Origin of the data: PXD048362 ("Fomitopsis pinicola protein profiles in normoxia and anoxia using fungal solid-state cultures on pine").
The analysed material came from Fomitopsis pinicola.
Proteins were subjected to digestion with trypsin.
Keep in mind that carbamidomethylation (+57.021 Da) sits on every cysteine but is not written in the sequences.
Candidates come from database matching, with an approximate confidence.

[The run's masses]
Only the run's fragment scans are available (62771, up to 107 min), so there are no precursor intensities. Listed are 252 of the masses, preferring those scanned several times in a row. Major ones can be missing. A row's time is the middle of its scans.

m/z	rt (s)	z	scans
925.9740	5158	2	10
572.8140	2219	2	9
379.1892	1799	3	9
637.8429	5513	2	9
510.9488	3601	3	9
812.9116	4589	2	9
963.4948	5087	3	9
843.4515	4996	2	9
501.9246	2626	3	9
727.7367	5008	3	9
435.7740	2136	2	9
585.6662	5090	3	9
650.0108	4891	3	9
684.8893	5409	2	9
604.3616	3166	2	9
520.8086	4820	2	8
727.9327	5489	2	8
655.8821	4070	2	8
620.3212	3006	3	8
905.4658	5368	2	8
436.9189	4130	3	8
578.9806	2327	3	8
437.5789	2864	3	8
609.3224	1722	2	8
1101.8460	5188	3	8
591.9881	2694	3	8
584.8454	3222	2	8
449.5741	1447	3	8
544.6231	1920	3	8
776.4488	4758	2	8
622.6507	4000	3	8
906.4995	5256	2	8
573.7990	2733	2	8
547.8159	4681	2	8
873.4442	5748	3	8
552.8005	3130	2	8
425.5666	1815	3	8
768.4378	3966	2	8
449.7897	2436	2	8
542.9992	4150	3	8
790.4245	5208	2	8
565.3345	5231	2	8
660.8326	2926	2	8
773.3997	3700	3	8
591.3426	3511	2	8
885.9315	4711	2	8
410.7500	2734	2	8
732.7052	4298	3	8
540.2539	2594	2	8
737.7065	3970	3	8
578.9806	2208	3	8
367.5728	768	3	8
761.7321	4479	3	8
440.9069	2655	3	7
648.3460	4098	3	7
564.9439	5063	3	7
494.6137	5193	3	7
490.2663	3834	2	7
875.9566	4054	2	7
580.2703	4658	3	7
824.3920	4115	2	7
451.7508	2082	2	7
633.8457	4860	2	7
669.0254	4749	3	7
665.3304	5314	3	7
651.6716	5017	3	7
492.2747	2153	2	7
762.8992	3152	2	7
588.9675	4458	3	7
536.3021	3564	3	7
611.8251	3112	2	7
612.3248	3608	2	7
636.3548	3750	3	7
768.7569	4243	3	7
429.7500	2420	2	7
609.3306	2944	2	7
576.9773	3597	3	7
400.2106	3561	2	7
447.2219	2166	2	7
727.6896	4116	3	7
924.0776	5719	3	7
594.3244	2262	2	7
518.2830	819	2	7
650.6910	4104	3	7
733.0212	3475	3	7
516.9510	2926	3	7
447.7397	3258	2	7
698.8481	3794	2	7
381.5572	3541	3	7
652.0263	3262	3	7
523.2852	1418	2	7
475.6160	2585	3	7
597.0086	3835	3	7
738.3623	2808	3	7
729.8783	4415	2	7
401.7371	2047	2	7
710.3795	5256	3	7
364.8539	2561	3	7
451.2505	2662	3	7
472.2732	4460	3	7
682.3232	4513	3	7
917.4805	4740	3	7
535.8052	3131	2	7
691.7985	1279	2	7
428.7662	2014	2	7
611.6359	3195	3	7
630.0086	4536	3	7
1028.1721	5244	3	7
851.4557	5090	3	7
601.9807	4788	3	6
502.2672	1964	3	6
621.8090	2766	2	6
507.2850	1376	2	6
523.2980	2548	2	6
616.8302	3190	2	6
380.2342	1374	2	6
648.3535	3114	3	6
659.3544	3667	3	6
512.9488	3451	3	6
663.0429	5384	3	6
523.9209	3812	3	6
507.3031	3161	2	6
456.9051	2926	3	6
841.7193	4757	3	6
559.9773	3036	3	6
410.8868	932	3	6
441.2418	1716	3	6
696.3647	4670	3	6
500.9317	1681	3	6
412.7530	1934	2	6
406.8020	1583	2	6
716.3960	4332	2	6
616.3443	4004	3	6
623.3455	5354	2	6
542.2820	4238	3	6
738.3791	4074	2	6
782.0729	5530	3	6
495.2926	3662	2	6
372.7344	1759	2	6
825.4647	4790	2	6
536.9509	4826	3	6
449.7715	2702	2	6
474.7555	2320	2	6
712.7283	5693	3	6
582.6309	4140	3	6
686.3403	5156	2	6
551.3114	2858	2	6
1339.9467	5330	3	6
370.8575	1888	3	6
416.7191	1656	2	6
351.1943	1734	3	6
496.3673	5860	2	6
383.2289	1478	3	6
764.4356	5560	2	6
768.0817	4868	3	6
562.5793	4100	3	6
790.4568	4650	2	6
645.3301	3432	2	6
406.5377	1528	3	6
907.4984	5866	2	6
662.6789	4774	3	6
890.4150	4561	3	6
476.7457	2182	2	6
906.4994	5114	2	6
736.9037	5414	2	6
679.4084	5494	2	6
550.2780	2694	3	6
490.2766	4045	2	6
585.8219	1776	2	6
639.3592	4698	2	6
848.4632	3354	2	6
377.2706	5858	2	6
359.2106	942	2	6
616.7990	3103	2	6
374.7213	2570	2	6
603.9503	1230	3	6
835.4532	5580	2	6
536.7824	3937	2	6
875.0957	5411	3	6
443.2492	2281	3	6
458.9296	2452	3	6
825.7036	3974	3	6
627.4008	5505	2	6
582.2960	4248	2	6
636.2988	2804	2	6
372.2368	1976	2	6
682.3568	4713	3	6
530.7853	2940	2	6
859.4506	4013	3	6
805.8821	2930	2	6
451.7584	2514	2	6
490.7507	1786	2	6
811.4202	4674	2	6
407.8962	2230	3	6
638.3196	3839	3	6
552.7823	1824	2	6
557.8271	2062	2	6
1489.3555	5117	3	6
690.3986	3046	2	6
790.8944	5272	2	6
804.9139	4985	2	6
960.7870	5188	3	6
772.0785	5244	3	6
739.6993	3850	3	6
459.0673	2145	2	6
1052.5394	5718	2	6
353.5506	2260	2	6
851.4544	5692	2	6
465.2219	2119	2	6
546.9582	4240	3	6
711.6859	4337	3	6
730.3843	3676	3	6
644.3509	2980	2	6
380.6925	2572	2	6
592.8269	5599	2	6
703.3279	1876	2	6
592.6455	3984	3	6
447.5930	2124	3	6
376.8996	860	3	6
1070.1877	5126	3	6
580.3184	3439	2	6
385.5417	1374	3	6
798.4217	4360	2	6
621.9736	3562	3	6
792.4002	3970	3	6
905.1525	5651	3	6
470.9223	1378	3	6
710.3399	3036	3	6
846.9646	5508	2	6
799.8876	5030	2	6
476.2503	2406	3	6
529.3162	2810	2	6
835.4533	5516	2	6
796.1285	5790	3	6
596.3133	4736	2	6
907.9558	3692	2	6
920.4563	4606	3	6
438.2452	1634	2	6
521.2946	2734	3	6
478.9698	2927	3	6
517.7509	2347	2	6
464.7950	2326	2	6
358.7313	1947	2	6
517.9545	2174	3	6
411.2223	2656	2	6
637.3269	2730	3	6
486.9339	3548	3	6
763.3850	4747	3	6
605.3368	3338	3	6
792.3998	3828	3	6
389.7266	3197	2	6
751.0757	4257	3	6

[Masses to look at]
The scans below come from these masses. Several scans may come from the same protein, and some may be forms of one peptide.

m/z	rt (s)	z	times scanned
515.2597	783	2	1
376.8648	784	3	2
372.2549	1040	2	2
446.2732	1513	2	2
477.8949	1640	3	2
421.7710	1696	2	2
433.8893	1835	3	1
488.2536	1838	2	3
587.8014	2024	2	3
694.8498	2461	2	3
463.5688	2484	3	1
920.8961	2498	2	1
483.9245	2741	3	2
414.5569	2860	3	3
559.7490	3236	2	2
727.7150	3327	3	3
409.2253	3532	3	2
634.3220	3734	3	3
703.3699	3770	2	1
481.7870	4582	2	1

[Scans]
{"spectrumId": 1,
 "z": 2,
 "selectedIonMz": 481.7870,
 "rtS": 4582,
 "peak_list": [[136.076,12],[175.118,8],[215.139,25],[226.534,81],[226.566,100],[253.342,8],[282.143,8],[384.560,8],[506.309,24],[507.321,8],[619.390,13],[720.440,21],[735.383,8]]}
Putative peptide: ELTIALFR
P(correct): 99%
Source protein: SAPS-domain-containing protein (FOMPIDRAFT_1033192, S8DU80, Fomitopsis schrenkii)
Assignments: 175.118 y(1)+ +R; 506.309 y(4)+ +ALF; 619.390 y(5)+ +I; 720.440 y(6)+ +T; 215.139 a(2)+

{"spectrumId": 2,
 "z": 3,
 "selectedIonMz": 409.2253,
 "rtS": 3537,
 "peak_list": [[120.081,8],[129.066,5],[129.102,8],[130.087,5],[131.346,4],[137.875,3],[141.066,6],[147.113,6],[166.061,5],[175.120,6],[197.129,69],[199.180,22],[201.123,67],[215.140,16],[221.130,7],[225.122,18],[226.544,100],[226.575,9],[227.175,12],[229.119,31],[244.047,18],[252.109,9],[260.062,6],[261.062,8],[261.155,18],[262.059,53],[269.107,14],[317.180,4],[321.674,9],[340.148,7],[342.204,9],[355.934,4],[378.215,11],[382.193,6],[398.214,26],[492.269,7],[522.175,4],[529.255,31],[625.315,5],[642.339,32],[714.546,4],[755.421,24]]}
Putative peptide: ELDLLLMHNK
P(correct): 99%
Source protein: 60S ribosomal protein L32 (FOMPIDRAFT_1021958, S8ELU6, Fomitopsis schrenkii)
Assignments: 147.113 y(1)+ +K; 261.155 y(2)+ +N; 398.214 y(3)+ +H; 529.255 y(4)+ +M; 642.339 y(5)+ +L; 321.674 y(5)++; 755.421 y(6)+ +L; 378.215 y(6)++; 492.269 y(8)++ +DL; 129.102 y(1)-H2O+; 130.087 y(1)-NH3+; 625.315 y(5)-NH3+; 225.122 b(2)-H2O+; 340.148 b(3)-H2O+; 215.140 a(2)+; 342.204 internal-LDL; 382.193 internal-LMH

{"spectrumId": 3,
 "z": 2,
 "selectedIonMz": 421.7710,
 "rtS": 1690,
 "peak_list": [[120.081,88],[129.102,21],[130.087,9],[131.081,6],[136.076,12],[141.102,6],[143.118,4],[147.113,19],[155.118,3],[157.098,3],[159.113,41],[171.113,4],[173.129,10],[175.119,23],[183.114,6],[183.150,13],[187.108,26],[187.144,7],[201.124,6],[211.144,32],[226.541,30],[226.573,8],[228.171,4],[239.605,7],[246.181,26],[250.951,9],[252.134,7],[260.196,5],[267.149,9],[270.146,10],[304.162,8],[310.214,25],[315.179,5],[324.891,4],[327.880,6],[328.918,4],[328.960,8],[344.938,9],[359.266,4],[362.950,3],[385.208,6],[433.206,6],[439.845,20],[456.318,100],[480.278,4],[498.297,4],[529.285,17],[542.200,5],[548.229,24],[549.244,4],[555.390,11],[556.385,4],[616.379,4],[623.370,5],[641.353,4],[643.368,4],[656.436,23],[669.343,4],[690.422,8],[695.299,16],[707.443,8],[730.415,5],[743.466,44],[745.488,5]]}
Putative peptide: VSTVPIVK
P(correct): 99%
Source protein: 60S ribosomal protein L32 (FOMPIDRAFT_1021958, S8ELU6, Fomitopsis schrenkii)
Assignments: 147.113 y(1)+ +K; 246.181 y(2)+ +V; 359.266 y(3)+ +I; 456.318 y(4)+ +P; 555.390 y(5)+ +V; 656.436 y(6)+ +T; 743.466 y(7)+ +S; 187.108 b(2)+ +VS; 129.102 y(1)-H2O+; 130.087 y(1)-NH3+; 228.171 y(2)-H2O+; 270.146 b(3)-H2O+; 159.113 a(2)+; 310.214 internal-VPI; 385.208 internal-STVP

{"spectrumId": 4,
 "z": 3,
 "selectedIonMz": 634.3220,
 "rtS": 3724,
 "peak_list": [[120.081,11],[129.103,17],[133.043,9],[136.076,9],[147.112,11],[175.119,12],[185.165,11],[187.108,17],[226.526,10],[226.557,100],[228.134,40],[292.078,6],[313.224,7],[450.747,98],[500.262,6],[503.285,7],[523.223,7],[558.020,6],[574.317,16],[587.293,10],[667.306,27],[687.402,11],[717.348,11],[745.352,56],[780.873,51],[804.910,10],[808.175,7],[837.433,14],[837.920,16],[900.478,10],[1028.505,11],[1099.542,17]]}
Putative peptide: no peptide assigned

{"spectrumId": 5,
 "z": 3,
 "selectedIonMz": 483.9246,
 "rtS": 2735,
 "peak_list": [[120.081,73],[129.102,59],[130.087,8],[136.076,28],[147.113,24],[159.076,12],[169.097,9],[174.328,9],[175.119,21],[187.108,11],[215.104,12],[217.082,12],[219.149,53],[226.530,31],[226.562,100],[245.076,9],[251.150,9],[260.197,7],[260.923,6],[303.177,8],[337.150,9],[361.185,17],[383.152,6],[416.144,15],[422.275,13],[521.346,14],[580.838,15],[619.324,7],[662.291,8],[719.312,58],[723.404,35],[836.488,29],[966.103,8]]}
Putative peptide: VDENGVISDVKFK
P(correct): 99%
Source protein: Iron-sulfur cluster assembly protein (DAEQUDRAFT_809109, A0A165SYU9, Daedalea quercina)
Assignments: 147.113 y(1)+ +K; 422.275 y(3)+ +KF; 521.346 y(4)+ +V; 723.404 y(6)+ +SD; 836.488 y(7)+ +I; 215.104 b(2)+ +VD; 129.102 y(1)-H2O+; 130.087 y(1)-NH3+; 187.108 a(2)+; 416.144 internal-DENG; 120.081 immonium F

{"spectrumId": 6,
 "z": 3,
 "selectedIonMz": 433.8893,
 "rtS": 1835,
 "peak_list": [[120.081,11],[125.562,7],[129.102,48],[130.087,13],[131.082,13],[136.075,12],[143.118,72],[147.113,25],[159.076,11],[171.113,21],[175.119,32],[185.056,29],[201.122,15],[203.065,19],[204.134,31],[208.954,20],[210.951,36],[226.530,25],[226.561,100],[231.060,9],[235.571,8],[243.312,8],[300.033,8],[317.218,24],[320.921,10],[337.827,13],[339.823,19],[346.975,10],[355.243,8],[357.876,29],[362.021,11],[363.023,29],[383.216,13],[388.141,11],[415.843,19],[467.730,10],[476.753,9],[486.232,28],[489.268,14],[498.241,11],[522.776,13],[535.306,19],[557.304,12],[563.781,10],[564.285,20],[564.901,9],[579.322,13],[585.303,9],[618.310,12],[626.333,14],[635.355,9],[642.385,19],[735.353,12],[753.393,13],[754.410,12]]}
Putative peptide: DDVRVPEGDLGK
P(correct): 95%
Source protein: Eukaryotic translation initiation factor 5A (FOMPIDRAFT_1051070, S8FKJ4, Fomitopsis schrenkii)
Assignments: 147.113 y(1)+ +K; 204.134 y(2)+ +G; 317.218 y(3)+ +L; 489.268 y(5)+ +GD; 618.310 y(6)+ +E; 535.306 y(10)++; 231.060 b(2)+ +DD; 486.232 b(4)+ +VR; 585.303 b(5)+ +V; 129.102 y(1)-H2O+; 130.087 y(1)-NH3+; 203.065 a(2)+; 557.304 a(5)+

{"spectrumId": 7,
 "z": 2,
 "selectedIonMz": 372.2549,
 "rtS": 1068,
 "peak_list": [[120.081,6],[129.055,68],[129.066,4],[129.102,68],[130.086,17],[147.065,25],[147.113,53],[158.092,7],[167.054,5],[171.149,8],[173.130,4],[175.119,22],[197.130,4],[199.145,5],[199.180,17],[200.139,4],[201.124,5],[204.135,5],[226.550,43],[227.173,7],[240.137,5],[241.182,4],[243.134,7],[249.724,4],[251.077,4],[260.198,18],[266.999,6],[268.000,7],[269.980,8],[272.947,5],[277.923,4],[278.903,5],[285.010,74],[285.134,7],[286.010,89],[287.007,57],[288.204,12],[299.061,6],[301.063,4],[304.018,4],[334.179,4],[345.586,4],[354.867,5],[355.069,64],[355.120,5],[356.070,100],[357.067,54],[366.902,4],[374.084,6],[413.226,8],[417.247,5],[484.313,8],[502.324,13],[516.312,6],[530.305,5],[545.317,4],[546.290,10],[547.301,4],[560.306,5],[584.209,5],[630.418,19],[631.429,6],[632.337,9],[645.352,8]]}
Putative peptide: unidentified

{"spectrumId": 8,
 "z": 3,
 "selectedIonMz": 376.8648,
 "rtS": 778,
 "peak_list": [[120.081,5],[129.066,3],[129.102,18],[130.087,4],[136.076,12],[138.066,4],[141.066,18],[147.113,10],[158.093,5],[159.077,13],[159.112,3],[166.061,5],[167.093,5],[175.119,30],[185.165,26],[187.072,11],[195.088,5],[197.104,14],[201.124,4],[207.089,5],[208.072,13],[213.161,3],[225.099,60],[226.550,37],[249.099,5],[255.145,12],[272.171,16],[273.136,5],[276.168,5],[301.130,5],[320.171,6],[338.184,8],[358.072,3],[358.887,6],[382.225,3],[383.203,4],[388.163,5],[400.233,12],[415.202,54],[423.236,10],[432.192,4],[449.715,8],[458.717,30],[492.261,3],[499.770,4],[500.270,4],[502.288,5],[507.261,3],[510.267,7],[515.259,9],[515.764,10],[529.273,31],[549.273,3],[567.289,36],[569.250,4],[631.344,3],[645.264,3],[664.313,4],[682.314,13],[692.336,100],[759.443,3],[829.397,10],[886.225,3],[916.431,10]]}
Putative peptide: VISHYEQPR
P(correct): 99%
Source protein: Iron-sulfur cluster assembly protein (DAEQUDRAFT_809109, A0A165SYU9, Daedalea quercina)
Assignments: 175.119 y(1)+ +R; 272.171 y(2)+ +P; 400.233 y(3)+ +Q; 529.273 y(4)+ +E; 692.336 y(5)+ +Y; 829.397 y(6)+ +H; 415.202 y(6)++; 916.431 y(7)+ +S; 458.717 y(7)++; 515.259 y(8)++ +I; 213.161 b(2)+ +VI; 158.093 y(1)-NH3+; 255.145 y(2)-NH3+; 383.203 y(3)-NH3+; 449.715 y(7)-H2O++; 185.165 a(2)+; 197.104 internal-SH-CO; 201.124 internal-IS; 207.089 internal-SH-H2O; 225.099 internal-SH; 273.136 internal-HY-CO; 301.130 internal-HY; 320.171 internal-ISH-H2O; 338.184 internal-ISH; 388.163 internal-SHY; 136.076 immonium Y; 515.764 y(8)++ isotope

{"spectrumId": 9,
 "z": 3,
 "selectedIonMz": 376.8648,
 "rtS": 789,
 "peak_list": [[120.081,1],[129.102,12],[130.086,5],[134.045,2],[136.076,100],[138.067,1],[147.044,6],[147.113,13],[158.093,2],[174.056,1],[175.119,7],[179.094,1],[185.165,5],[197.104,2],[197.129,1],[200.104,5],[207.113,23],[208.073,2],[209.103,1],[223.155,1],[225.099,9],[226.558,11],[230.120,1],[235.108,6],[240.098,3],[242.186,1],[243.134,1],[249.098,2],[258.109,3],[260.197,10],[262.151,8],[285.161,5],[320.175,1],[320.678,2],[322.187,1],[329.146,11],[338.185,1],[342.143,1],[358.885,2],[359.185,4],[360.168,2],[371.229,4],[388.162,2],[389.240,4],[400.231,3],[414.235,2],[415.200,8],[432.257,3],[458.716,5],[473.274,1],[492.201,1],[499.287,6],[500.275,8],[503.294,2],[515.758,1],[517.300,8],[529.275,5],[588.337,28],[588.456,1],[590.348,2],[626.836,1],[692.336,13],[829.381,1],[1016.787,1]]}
Same precursor as scan 8 and at about the same time. The peaks in common include that scan's y(1)+, y(3)+, y(4)+, y(5)+, y(6)++ and y(7)++.
Putative peptide: VISHYEQPR
P(correct): 99%
Source protein: Iron-sulfur cluster assembly protein (DAEQUDRAFT_809109, A0A165SYU9, Daedalea quercina)
Assignments: 175.119 y(1)+ +R; 400.231 y(3)+ +QP; 529.275 y(4)+ +E; 692.336 y(5)+ +Y; 415.200 y(6)++ +H; 458.716 y(7)++ +S; 158.093 y(1)-NH3+; 185.165 a(2)+; 388.162 internal-SHY; 136.076 immonium Y

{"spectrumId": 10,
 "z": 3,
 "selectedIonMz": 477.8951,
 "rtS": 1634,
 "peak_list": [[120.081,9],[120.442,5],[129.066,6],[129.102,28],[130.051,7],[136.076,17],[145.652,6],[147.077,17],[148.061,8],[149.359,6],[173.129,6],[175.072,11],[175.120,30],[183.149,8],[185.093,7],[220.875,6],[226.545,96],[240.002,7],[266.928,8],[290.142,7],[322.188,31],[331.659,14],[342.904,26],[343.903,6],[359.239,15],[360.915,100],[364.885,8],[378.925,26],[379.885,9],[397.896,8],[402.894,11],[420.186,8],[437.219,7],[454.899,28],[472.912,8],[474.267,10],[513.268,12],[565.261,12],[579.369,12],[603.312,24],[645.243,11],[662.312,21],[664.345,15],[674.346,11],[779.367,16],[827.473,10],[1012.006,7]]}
Putative peptide: LHCSM[Oxidation]LAEDAIR
P(correct): 90%
Source protein: Iron-sulfur cluster assembly protein (DAEQUDRAFT_809109, A0A165SYU9, Daedalea quercina)
Assignments: 175.120 y(1)+ +R; 359.239 y(3)+ +AI; 474.267 y(4)+ +D; 603.312 y(5)+ +E; 674.346 y(6)+ +A; 645.243 b(5)+

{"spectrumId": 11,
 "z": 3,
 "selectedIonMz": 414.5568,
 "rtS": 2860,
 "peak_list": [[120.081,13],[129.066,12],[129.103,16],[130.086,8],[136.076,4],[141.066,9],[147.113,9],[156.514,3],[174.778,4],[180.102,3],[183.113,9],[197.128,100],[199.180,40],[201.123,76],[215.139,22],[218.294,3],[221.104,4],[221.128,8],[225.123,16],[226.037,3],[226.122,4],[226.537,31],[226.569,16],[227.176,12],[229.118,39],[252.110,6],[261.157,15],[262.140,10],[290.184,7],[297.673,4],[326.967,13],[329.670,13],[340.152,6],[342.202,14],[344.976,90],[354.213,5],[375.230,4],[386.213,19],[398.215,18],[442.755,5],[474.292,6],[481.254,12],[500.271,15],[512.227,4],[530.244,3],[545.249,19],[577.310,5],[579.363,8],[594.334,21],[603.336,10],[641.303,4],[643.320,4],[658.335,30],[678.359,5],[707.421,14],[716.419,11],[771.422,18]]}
Compared with scan 2, this peptide measures about 15.99 Da heavier. Shared peaks include that scan's y(1)+, y(2)+ and y(3)+. Moved by the same mass, divided by the ion's charge: scan 2's y(4)+ to 545.249, y(5)+ to 658.335, y(5)++ to 329.670, y(6)+ to 771.422, y(6)++ to 386.213.
Putative peptide: ELDLLLM[Oxidation]HNK
P(correct): 99%
Source protein: 60S ribosomal protein L32 (FOMPIDRAFT_1021958, S8ELU6, Fomitopsis schrenkii)
Assignments: 147.113 y(1)+ +K; 261.157 y(2)+ +N; 398.215 y(3)+ +H; 545.249 y(4)+ +M[Oxidation]; 658.335 y(5)+ +L; 329.670 y(5)++; 771.422 y(6)+ +L; 386.213 y(6)++; 442.755 y(7)++ +L; 500.271 y(8)++ +D; 129.103 y(1)-H2O+; 130.086 y(1)-NH3+; 481.254 y(4)-CH4SO+; 594.334 y(5)-CH4SO+; 641.303 y(5)-NH3+; 297.673 y(5)-CH4SO++; 707.421 y(6)-CH4SO+; 354.213 y(6)-CH4SO++; 225.123 b(2)-H2O+; 340.152 b(3)-H2O+; 215.139 a(2)+; 342.202 internal-LDL; 512.227 internal-LM[Oxidation]HN

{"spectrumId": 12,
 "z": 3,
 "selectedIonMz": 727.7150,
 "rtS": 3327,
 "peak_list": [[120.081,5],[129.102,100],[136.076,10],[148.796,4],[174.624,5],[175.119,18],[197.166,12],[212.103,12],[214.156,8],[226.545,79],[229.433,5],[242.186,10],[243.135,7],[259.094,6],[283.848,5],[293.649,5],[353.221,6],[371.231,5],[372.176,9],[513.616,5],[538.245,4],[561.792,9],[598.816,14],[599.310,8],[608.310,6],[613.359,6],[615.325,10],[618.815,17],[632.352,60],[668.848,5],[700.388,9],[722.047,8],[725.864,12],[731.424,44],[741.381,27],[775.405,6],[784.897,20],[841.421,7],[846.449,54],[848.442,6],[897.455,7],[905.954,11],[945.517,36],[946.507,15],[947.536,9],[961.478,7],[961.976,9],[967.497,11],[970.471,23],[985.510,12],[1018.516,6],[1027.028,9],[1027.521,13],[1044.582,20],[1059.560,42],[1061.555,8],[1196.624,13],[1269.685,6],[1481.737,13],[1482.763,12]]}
Putative peptide: KLEELSPSTHNVDVPNVFR
P(correct): 99%
Source protein: Eukaryotic translation initiation factor 5A (FOMPIDRAFT_1051070, S8FKJ4, Fomitopsis schrenkii)
Assignments: 175.119 y(1)+ +R; 632.352 y(5)+; 731.424 y(6)+ +V; 846.449 y(7)+ +D; 945.517 y(8)+ +V; 1059.560 y(9)+ +N; 1196.624 y(10)+ +H; 598.816 y(10)++; 1481.737 y(13)+ +PST; 741.381 y(13)++; 784.897 y(14)++ +S; 841.421 y(15)++ +L; 905.954 y(16)++ +E; 970.471 y(17)++ +E; 1027.028 y(18)++ +L; 242.186 b(2)+ +KL; 371.231 b(3)+ +E; 613.359 b(5)+ +EL; 700.388 b(6)+ +S; 985.510 b(9)+ +PST; 561.792 b(10)++ +H; 618.815 b(11)++ +N; 725.864 b(13)++ +VD; 775.405 b(14)++ +V; 615.325 y(5)-NH3+; 897.455 y(16)-NH3++; 961.478 y(17)-H2O++; 961.976 y(17)-NH3++; 1018.516 y(18)-NH3++; 353.221 b(3)-H2O+; 967.497 b(9)-H2O+; 722.047 prec-NH3+++; 212.103 internal-PN; 243.135 internal-LE; 259.094 internal-EE; 372.176 internal-LEE; 120.081 immonium F; 1027.521 y(18)++ isotope

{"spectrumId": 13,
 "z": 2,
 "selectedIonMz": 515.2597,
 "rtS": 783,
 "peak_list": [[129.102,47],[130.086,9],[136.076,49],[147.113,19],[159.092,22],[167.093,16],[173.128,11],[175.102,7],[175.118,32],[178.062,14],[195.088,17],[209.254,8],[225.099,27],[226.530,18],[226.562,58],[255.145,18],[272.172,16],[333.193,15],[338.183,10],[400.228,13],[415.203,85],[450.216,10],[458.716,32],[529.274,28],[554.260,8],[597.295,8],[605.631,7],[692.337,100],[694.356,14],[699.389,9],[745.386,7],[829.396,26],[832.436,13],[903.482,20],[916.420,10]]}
Against scan 8, this peptide measures about 99.07 Da lighter. The peaks in common include that scan's y(2)+, y(3)+, y(4)+, y(5)+, y(6)+, y(6)++, y(7)+ and y(7)++.
Putative peptide: ISHYEQPR
P(correct): 99%
Source protein: Iron-sulfur cluster assembly protein (DAEQUDRAFT_809109, A0A165SYU9, Daedalea quercina)
Assignments: 175.118 y(1)+ +R; 272.172 y(2)+ +P; 400.228 y(3)+ +Q; 529.274 y(4)+ +E; 692.337 y(5)+ +Y; 829.396 y(6)+ +H; 415.203 y(6)++; 916.420 y(7)+ +S; 458.716 y(7)++; 338.183 b(3)+ +ISH; 255.145 y(2)-NH3+; 173.128 a(2)+; 225.099 internal-SH; 136.076 immonium Y

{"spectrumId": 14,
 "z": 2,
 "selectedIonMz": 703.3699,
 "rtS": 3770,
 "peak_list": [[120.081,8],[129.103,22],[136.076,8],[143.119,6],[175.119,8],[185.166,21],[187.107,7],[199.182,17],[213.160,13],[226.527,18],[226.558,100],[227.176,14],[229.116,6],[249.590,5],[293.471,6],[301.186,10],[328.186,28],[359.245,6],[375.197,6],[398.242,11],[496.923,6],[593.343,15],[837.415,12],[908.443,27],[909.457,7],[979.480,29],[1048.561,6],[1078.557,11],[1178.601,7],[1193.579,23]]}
Putative peptide: VLDVAAEDAYALR
P(correct): 99%
Source protein: Aromatic-L-amino-acid decarboxylase (FOMPIDRAFT_1022928, S8FVR1, Fomitopsis schrenkii)
Assignments: 175.119 y(1)+ +R; 359.245 y(3)+ +AL; 593.343 y(5)+ +AY; 837.415 y(7)+ +ED; 908.443 y(8)+ +A; 979.480 y(9)+ +A; 1078.557 y(10)+ +V; 1193.579 y(11)+ +D; 213.160 b(2)+ +VL; 328.186 b(3)+ +D; 185.166 a(2)+; 229.116 internal-LD; 136.076 immonium Y

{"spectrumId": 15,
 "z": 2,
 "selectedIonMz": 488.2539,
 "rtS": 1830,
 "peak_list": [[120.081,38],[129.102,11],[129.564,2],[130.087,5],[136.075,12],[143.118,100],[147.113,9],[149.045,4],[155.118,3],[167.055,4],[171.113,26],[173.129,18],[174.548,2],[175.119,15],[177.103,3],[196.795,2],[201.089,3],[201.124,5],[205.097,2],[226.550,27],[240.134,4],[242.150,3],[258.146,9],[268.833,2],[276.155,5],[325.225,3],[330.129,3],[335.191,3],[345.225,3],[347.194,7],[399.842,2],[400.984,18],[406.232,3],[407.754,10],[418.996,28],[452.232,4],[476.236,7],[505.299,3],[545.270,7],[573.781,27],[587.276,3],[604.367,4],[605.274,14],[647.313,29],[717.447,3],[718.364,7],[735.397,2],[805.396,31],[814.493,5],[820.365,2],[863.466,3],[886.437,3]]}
Putative peptide: GLSLEEAEK
P(correct): 99%
Source protein: Iron-sulfur cluster assembly protein (DAEQUDRAFT_809109, A0A165SYU9, Daedalea quercina)
Assignments: 147.113 y(1)+ +K; 276.155 y(2)+ +E; 347.194 y(3)+ +A; 476.236 y(4)+ +E; 605.274 y(5)+ +E; 718.364 y(6)+ +L; 805.396 y(7)+ +S; 171.113 b(2)+ +GL; 258.146 b(3)+ +S; 129.102 y(1)-H2O+; 130.087 y(1)-NH3+; 240.134 b(3)-H2O+; 143.118 a(2)+; 173.129 internal-LS-CO; 201.089 internal-EA; 201.124 internal-LS; 330.129 internal-EEA
Another precursor seems to contribute: LGAMVVATSK, charge 2, m/z 488.78; its peaks: 242.150 b(3)+; 335.191 y(3)+; 406.232 y(4)+; 505.299 y(5)+; 604.367 y(6)+; 863.466 y(9)+

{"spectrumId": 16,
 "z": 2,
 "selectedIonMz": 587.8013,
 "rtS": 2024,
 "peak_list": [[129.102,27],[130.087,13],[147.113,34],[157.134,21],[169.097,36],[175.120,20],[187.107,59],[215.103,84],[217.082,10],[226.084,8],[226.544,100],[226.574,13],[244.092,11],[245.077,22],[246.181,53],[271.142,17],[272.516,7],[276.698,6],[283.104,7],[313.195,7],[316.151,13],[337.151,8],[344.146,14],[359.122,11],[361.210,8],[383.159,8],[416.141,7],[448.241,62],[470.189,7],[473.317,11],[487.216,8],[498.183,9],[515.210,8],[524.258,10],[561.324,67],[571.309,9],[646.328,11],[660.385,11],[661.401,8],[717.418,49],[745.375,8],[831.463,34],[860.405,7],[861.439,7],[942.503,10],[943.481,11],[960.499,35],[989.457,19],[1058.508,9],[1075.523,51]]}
Against scan 5, the neutral mass is about 275.16 Da lighter. The peaks in common include scan 5's b(2)+ and y(1)+. Moved by the same mass: that scan's y(4)+ to 246.181 (y(2)+ here), y(6)+ to 448.241 (y(4)+ here), y(7)+ to 561.324 (y(5)+ here).
Putative peptide: VDENGVISDVK
P(correct): 99%
Source protein: Iron-sulfur cluster assembly protein (DAEQUDRAFT_809109, A0A165SYU9, Daedalea quercina)
Assignments: 147.113 y(1)+ +K; 246.181 y(2)+ +V; 361.210 y(3)+ +D; 448.241 y(4)+ +S; 561.324 y(5)+ +I; 660.385 y(6)+ +V; 717.418 y(7)+ +G; 831.463 y(8)+ +N; 960.499 y(9)+ +E; 1075.523 y(10)+ +D; 215.103 b(2)+ +VD; 344.146 b(3)+ +E; 515.210 b(5)+ +NG; 129.102 y(1)-H2O+; 130.087 y(1)-NH3+; 942.503 y(9)-H2O+; 943.481 y(9)-NH3+; 1058.508 y(10)-NH3+; 498.183 b(5)-NH3+; 187.107 a(2)+; 316.151 a(3)+; 487.216 a(5)+; 217.082 internal-DE-CO; 226.084 internal-EN-H2O; 244.092 internal-EN; 245.077 internal-DE; 271.142 internal-NGV; 359.122 internal-DEN; 416.141 internal-DENG

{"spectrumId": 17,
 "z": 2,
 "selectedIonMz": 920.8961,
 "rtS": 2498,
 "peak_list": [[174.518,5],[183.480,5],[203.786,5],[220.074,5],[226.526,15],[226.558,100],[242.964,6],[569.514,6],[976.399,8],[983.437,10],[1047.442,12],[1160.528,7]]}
Putative peptide: TFGCGSAIASSSYM[Oxidation]TER
P(correct): 60%
Source protein: Iron-sulfur cluster assembly protein (DAEQUDRAFT_809109, A0A165SYU9, Daedalea quercina), if the peptide is right
Assignments: 976.399 y(8)+; 1047.442 y(9)+ +A; 1160.528 y(10)+ +I; 983.437 y(9)-CH4SO+

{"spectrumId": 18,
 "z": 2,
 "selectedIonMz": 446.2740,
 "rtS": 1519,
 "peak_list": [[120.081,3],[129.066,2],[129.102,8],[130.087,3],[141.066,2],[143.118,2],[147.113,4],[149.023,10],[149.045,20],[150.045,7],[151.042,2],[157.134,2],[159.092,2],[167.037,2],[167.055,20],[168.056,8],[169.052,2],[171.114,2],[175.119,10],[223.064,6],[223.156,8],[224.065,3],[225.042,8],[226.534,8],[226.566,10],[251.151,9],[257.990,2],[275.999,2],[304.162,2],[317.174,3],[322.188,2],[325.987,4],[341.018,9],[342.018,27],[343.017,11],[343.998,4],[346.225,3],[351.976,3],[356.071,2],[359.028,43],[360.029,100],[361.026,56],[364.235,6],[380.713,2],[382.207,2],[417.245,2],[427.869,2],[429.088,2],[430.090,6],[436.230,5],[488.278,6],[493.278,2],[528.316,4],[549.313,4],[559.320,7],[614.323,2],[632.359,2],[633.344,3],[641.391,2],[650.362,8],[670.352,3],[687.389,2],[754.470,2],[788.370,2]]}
Putative peptide: HLLPNGLK
P(correct): 90%
Source protein: 60S ribosomal protein L32 (FOMPIDRAFT_1021958, S8ELU6, Fomitopsis schrenkii)
Assignments: 147.113 y(1)+ +K; 528.316 y(5)+; 641.391 y(6)+ +L; 754.470 y(7)+ +L; 251.151 b(2)+ +HL; 364.235 b(3)+ +L; 632.359 b(6)+ +PNG; 129.102 y(1)-H2O+; 130.087 y(1)-NH3+; 346.225 b(3)-H2O+; 223.156 a(2)+

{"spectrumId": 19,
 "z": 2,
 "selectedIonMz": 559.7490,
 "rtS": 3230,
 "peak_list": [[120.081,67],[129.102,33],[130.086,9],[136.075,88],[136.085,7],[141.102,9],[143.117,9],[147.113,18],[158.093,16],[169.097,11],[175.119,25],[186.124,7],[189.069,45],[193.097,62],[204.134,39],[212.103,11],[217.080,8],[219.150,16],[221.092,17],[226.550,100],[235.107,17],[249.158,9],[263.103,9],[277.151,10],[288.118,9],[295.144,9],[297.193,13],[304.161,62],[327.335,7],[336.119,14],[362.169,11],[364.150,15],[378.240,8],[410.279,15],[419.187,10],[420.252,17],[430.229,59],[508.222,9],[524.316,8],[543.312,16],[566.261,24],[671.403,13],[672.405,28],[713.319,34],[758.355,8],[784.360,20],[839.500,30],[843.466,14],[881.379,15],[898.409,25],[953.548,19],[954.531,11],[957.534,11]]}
Putative peptide: GYNAFFDER
P(correct): 99%
Source protein: Signal peptidase complex subunit 2 (FOMPIDRAFT_1022959, S8FV46, Fomitopsis schrenkii)
Assignments: 175.119 y(1)+ +R; 304.161 y(2)+ +E; 419.187 y(3)+ +D; 566.261 y(4)+ +F; 713.319 y(5)+ +F; 784.360 y(6)+ +A; 898.409 y(7)+ +N; 221.092 b(2)+ +GY; 158.093 y(1)-NH3+; 881.379 y(7)-NH3+; 193.097 a(2)+; 120.081 immonium F; 136.075 immonium Y
Another precursor seems to contribute: MGATDFVNPAKLPEGK, charge 3, m/z 558.95; its peaks: 147.113 y(1)+; 189.069 b(2)+; 204.134 y(2)+; 430.229 y(4)+; 543.312 y(5)+; 671.403 y(6)+; 839.500 y(8)+

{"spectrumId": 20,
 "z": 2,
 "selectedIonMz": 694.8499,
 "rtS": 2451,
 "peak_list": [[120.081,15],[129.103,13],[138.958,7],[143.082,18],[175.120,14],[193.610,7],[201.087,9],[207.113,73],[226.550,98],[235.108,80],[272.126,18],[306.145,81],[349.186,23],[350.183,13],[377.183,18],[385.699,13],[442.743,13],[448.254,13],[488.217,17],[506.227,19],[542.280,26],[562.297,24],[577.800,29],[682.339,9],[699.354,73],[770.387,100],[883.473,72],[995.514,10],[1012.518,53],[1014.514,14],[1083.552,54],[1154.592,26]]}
Putative peptide: SFAAEIAHNVSSR
P(correct): 99%
Source protein: 60S ribosomal protein L32 (FOMPIDRAFT_1021958, S8ELU6, Fomitopsis schrenkii)
Assignments: 175.120 y(1)+ +R; 349.186 y(3)+ +SS; 448.254 y(4)+ +V; 562.297 y(5)+ +N; 699.354 y(6)+ +H; 350.183 y(6)++; 770.387 y(7)+ +A; 385.699 y(7)++; 883.473 y(8)+ +I; 1012.518 y(9)+ +E; 1083.552 y(10)+ +A; 542.280 y(10)++; 1154.592 y(11)+ +A; 577.800 y(11)++; 235.108 b(2)+ +SF; 306.145 b(3)+ +A; 377.183 b(4)+ +A; 506.227 b(5)+ +E; 488.217 b(5)-H2O+; 207.113 a(2)+; 143.082 internal-AA; 201.087 internal-AE; 272.126 internal-AAE; 120.081 immonium F

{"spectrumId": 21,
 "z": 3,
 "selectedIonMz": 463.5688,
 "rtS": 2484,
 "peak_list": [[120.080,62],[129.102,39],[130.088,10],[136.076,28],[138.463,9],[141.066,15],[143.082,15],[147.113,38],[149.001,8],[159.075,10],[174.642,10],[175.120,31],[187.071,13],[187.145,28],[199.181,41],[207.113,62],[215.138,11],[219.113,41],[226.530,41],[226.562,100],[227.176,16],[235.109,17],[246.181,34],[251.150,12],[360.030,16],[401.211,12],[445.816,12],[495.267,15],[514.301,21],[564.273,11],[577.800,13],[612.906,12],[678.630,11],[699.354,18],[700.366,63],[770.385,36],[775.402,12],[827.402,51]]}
The same neutral mass as scan 20, at another charge. Shared peaks include that scan's b(2)+, y(1)+, y(6)+, y(7)+ and y(11)++.
Putative peptide: SFAAEIAHNVSSR
P(correct): 98%
Source protein: 60S ribosomal protein L32 (FOMPIDRAFT_1021958, S8ELU6, Fomitopsis schrenkii)
Assignments: 175.120 y(1)+ +R; 699.354 y(6)+; 770.385 y(7)+ +A; 577.800 y(11)++; 235.109 b(2)+ +SF; 827.402 b(8)+; 564.273 b(11)++ +NVS; 207.113 a(2)+; 120.080 immonium F

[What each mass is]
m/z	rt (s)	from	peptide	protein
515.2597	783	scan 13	ISHYEQPR	Iron-sulfur cluster assembly protein (A0A165SYU9)
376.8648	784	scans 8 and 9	VISHYEQPR	Iron-sulfur cluster assembly protein (A0A165SYU9)
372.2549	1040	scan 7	unassigned	-
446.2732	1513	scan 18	HLLPNGLK	60S ribosomal protein L32 (S8ELU6)
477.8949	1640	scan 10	LHCSM[Oxidation]LAEDAIR	Iron-sulfur cluster assembly protein (A0A165SYU9)
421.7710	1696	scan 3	VSTVPIVK	60S ribosomal protein L32 (S8ELU6)
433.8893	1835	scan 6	DDVRVPEGDLGK	Eukaryotic translation initiation factor 5A (S8FKJ4)
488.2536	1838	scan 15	GLSLEEAEK	Iron-sulfur cluster assembly protein (A0A165SYU9)
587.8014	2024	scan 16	VDENGVISDVK	Iron-sulfur cluster assembly protein (A0A165SYU9)
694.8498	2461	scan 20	SFAAEIAHNVSSR	60S ribosomal protein L32 (S8ELU6)
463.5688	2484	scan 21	SFAAEIAHNVSSR	60S ribosomal protein L32 (S8ELU6)
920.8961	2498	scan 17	TFGCGSAIASSSYM[Oxidation]TER (uncertain)	Iron-sulfur cluster assembly protein (A0A165SYU9), if the peptide is right
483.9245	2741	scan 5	VDENGVISDVKFK	Iron-sulfur cluster assembly protein (A0A165SYU9)
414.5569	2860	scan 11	ELDLLLM[Oxidation]HNK	60S ribosomal protein L32 (S8ELU6)
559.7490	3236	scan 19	GYNAFFDER	Signal peptidase complex subunit 2 (S8FV46)
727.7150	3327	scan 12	KLEELSPSTHNVDVPNVFR	Eukaryotic translation initiation factor 5A (S8FKJ4)
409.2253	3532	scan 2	ELDLLLMHNK	60S ribosomal protein L32 (S8ELU6)
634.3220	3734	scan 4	unassigned	-
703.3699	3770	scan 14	VLDVAAEDAYALR	Aromatic-L-amino-acid decarboxylase (S8FVR1)
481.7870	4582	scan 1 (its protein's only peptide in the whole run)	ELTIALFR	SAPS-domain-containing protein (S8DU80) (rests on one peptide)

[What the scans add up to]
- Scans 2, 3, 11, 18, 20 and 21: 4 peptides of 60S ribosomal protein L32 (FOMPIDRAFT_1021958, S8ELU6, Fomitopsis schrenkii). These scans cover residues 2-9, 63-70 and 79-101 of its 128 residues.
- Scans 5, 8, 9, 10, 13, 15 and 16: 6 peptides of Iron-sulfur cluster assembly protein (DAEQUDRAFT_809109, A0A165SYU9, Daedalea quercina). These scans cover residues 34-42, 74-86, 106-114 and 131-142 of its 184 residues. Scan 17 may belong here too.
- Scans 6 and 12: 2 peptides of Eukaryotic translation initiation factor 5A (FOMPIDRAFT_1051070, S8FKJ4, Fomitopsis schrenkii). These scans cover residues 72-90 and 114-125 of its 160 residues.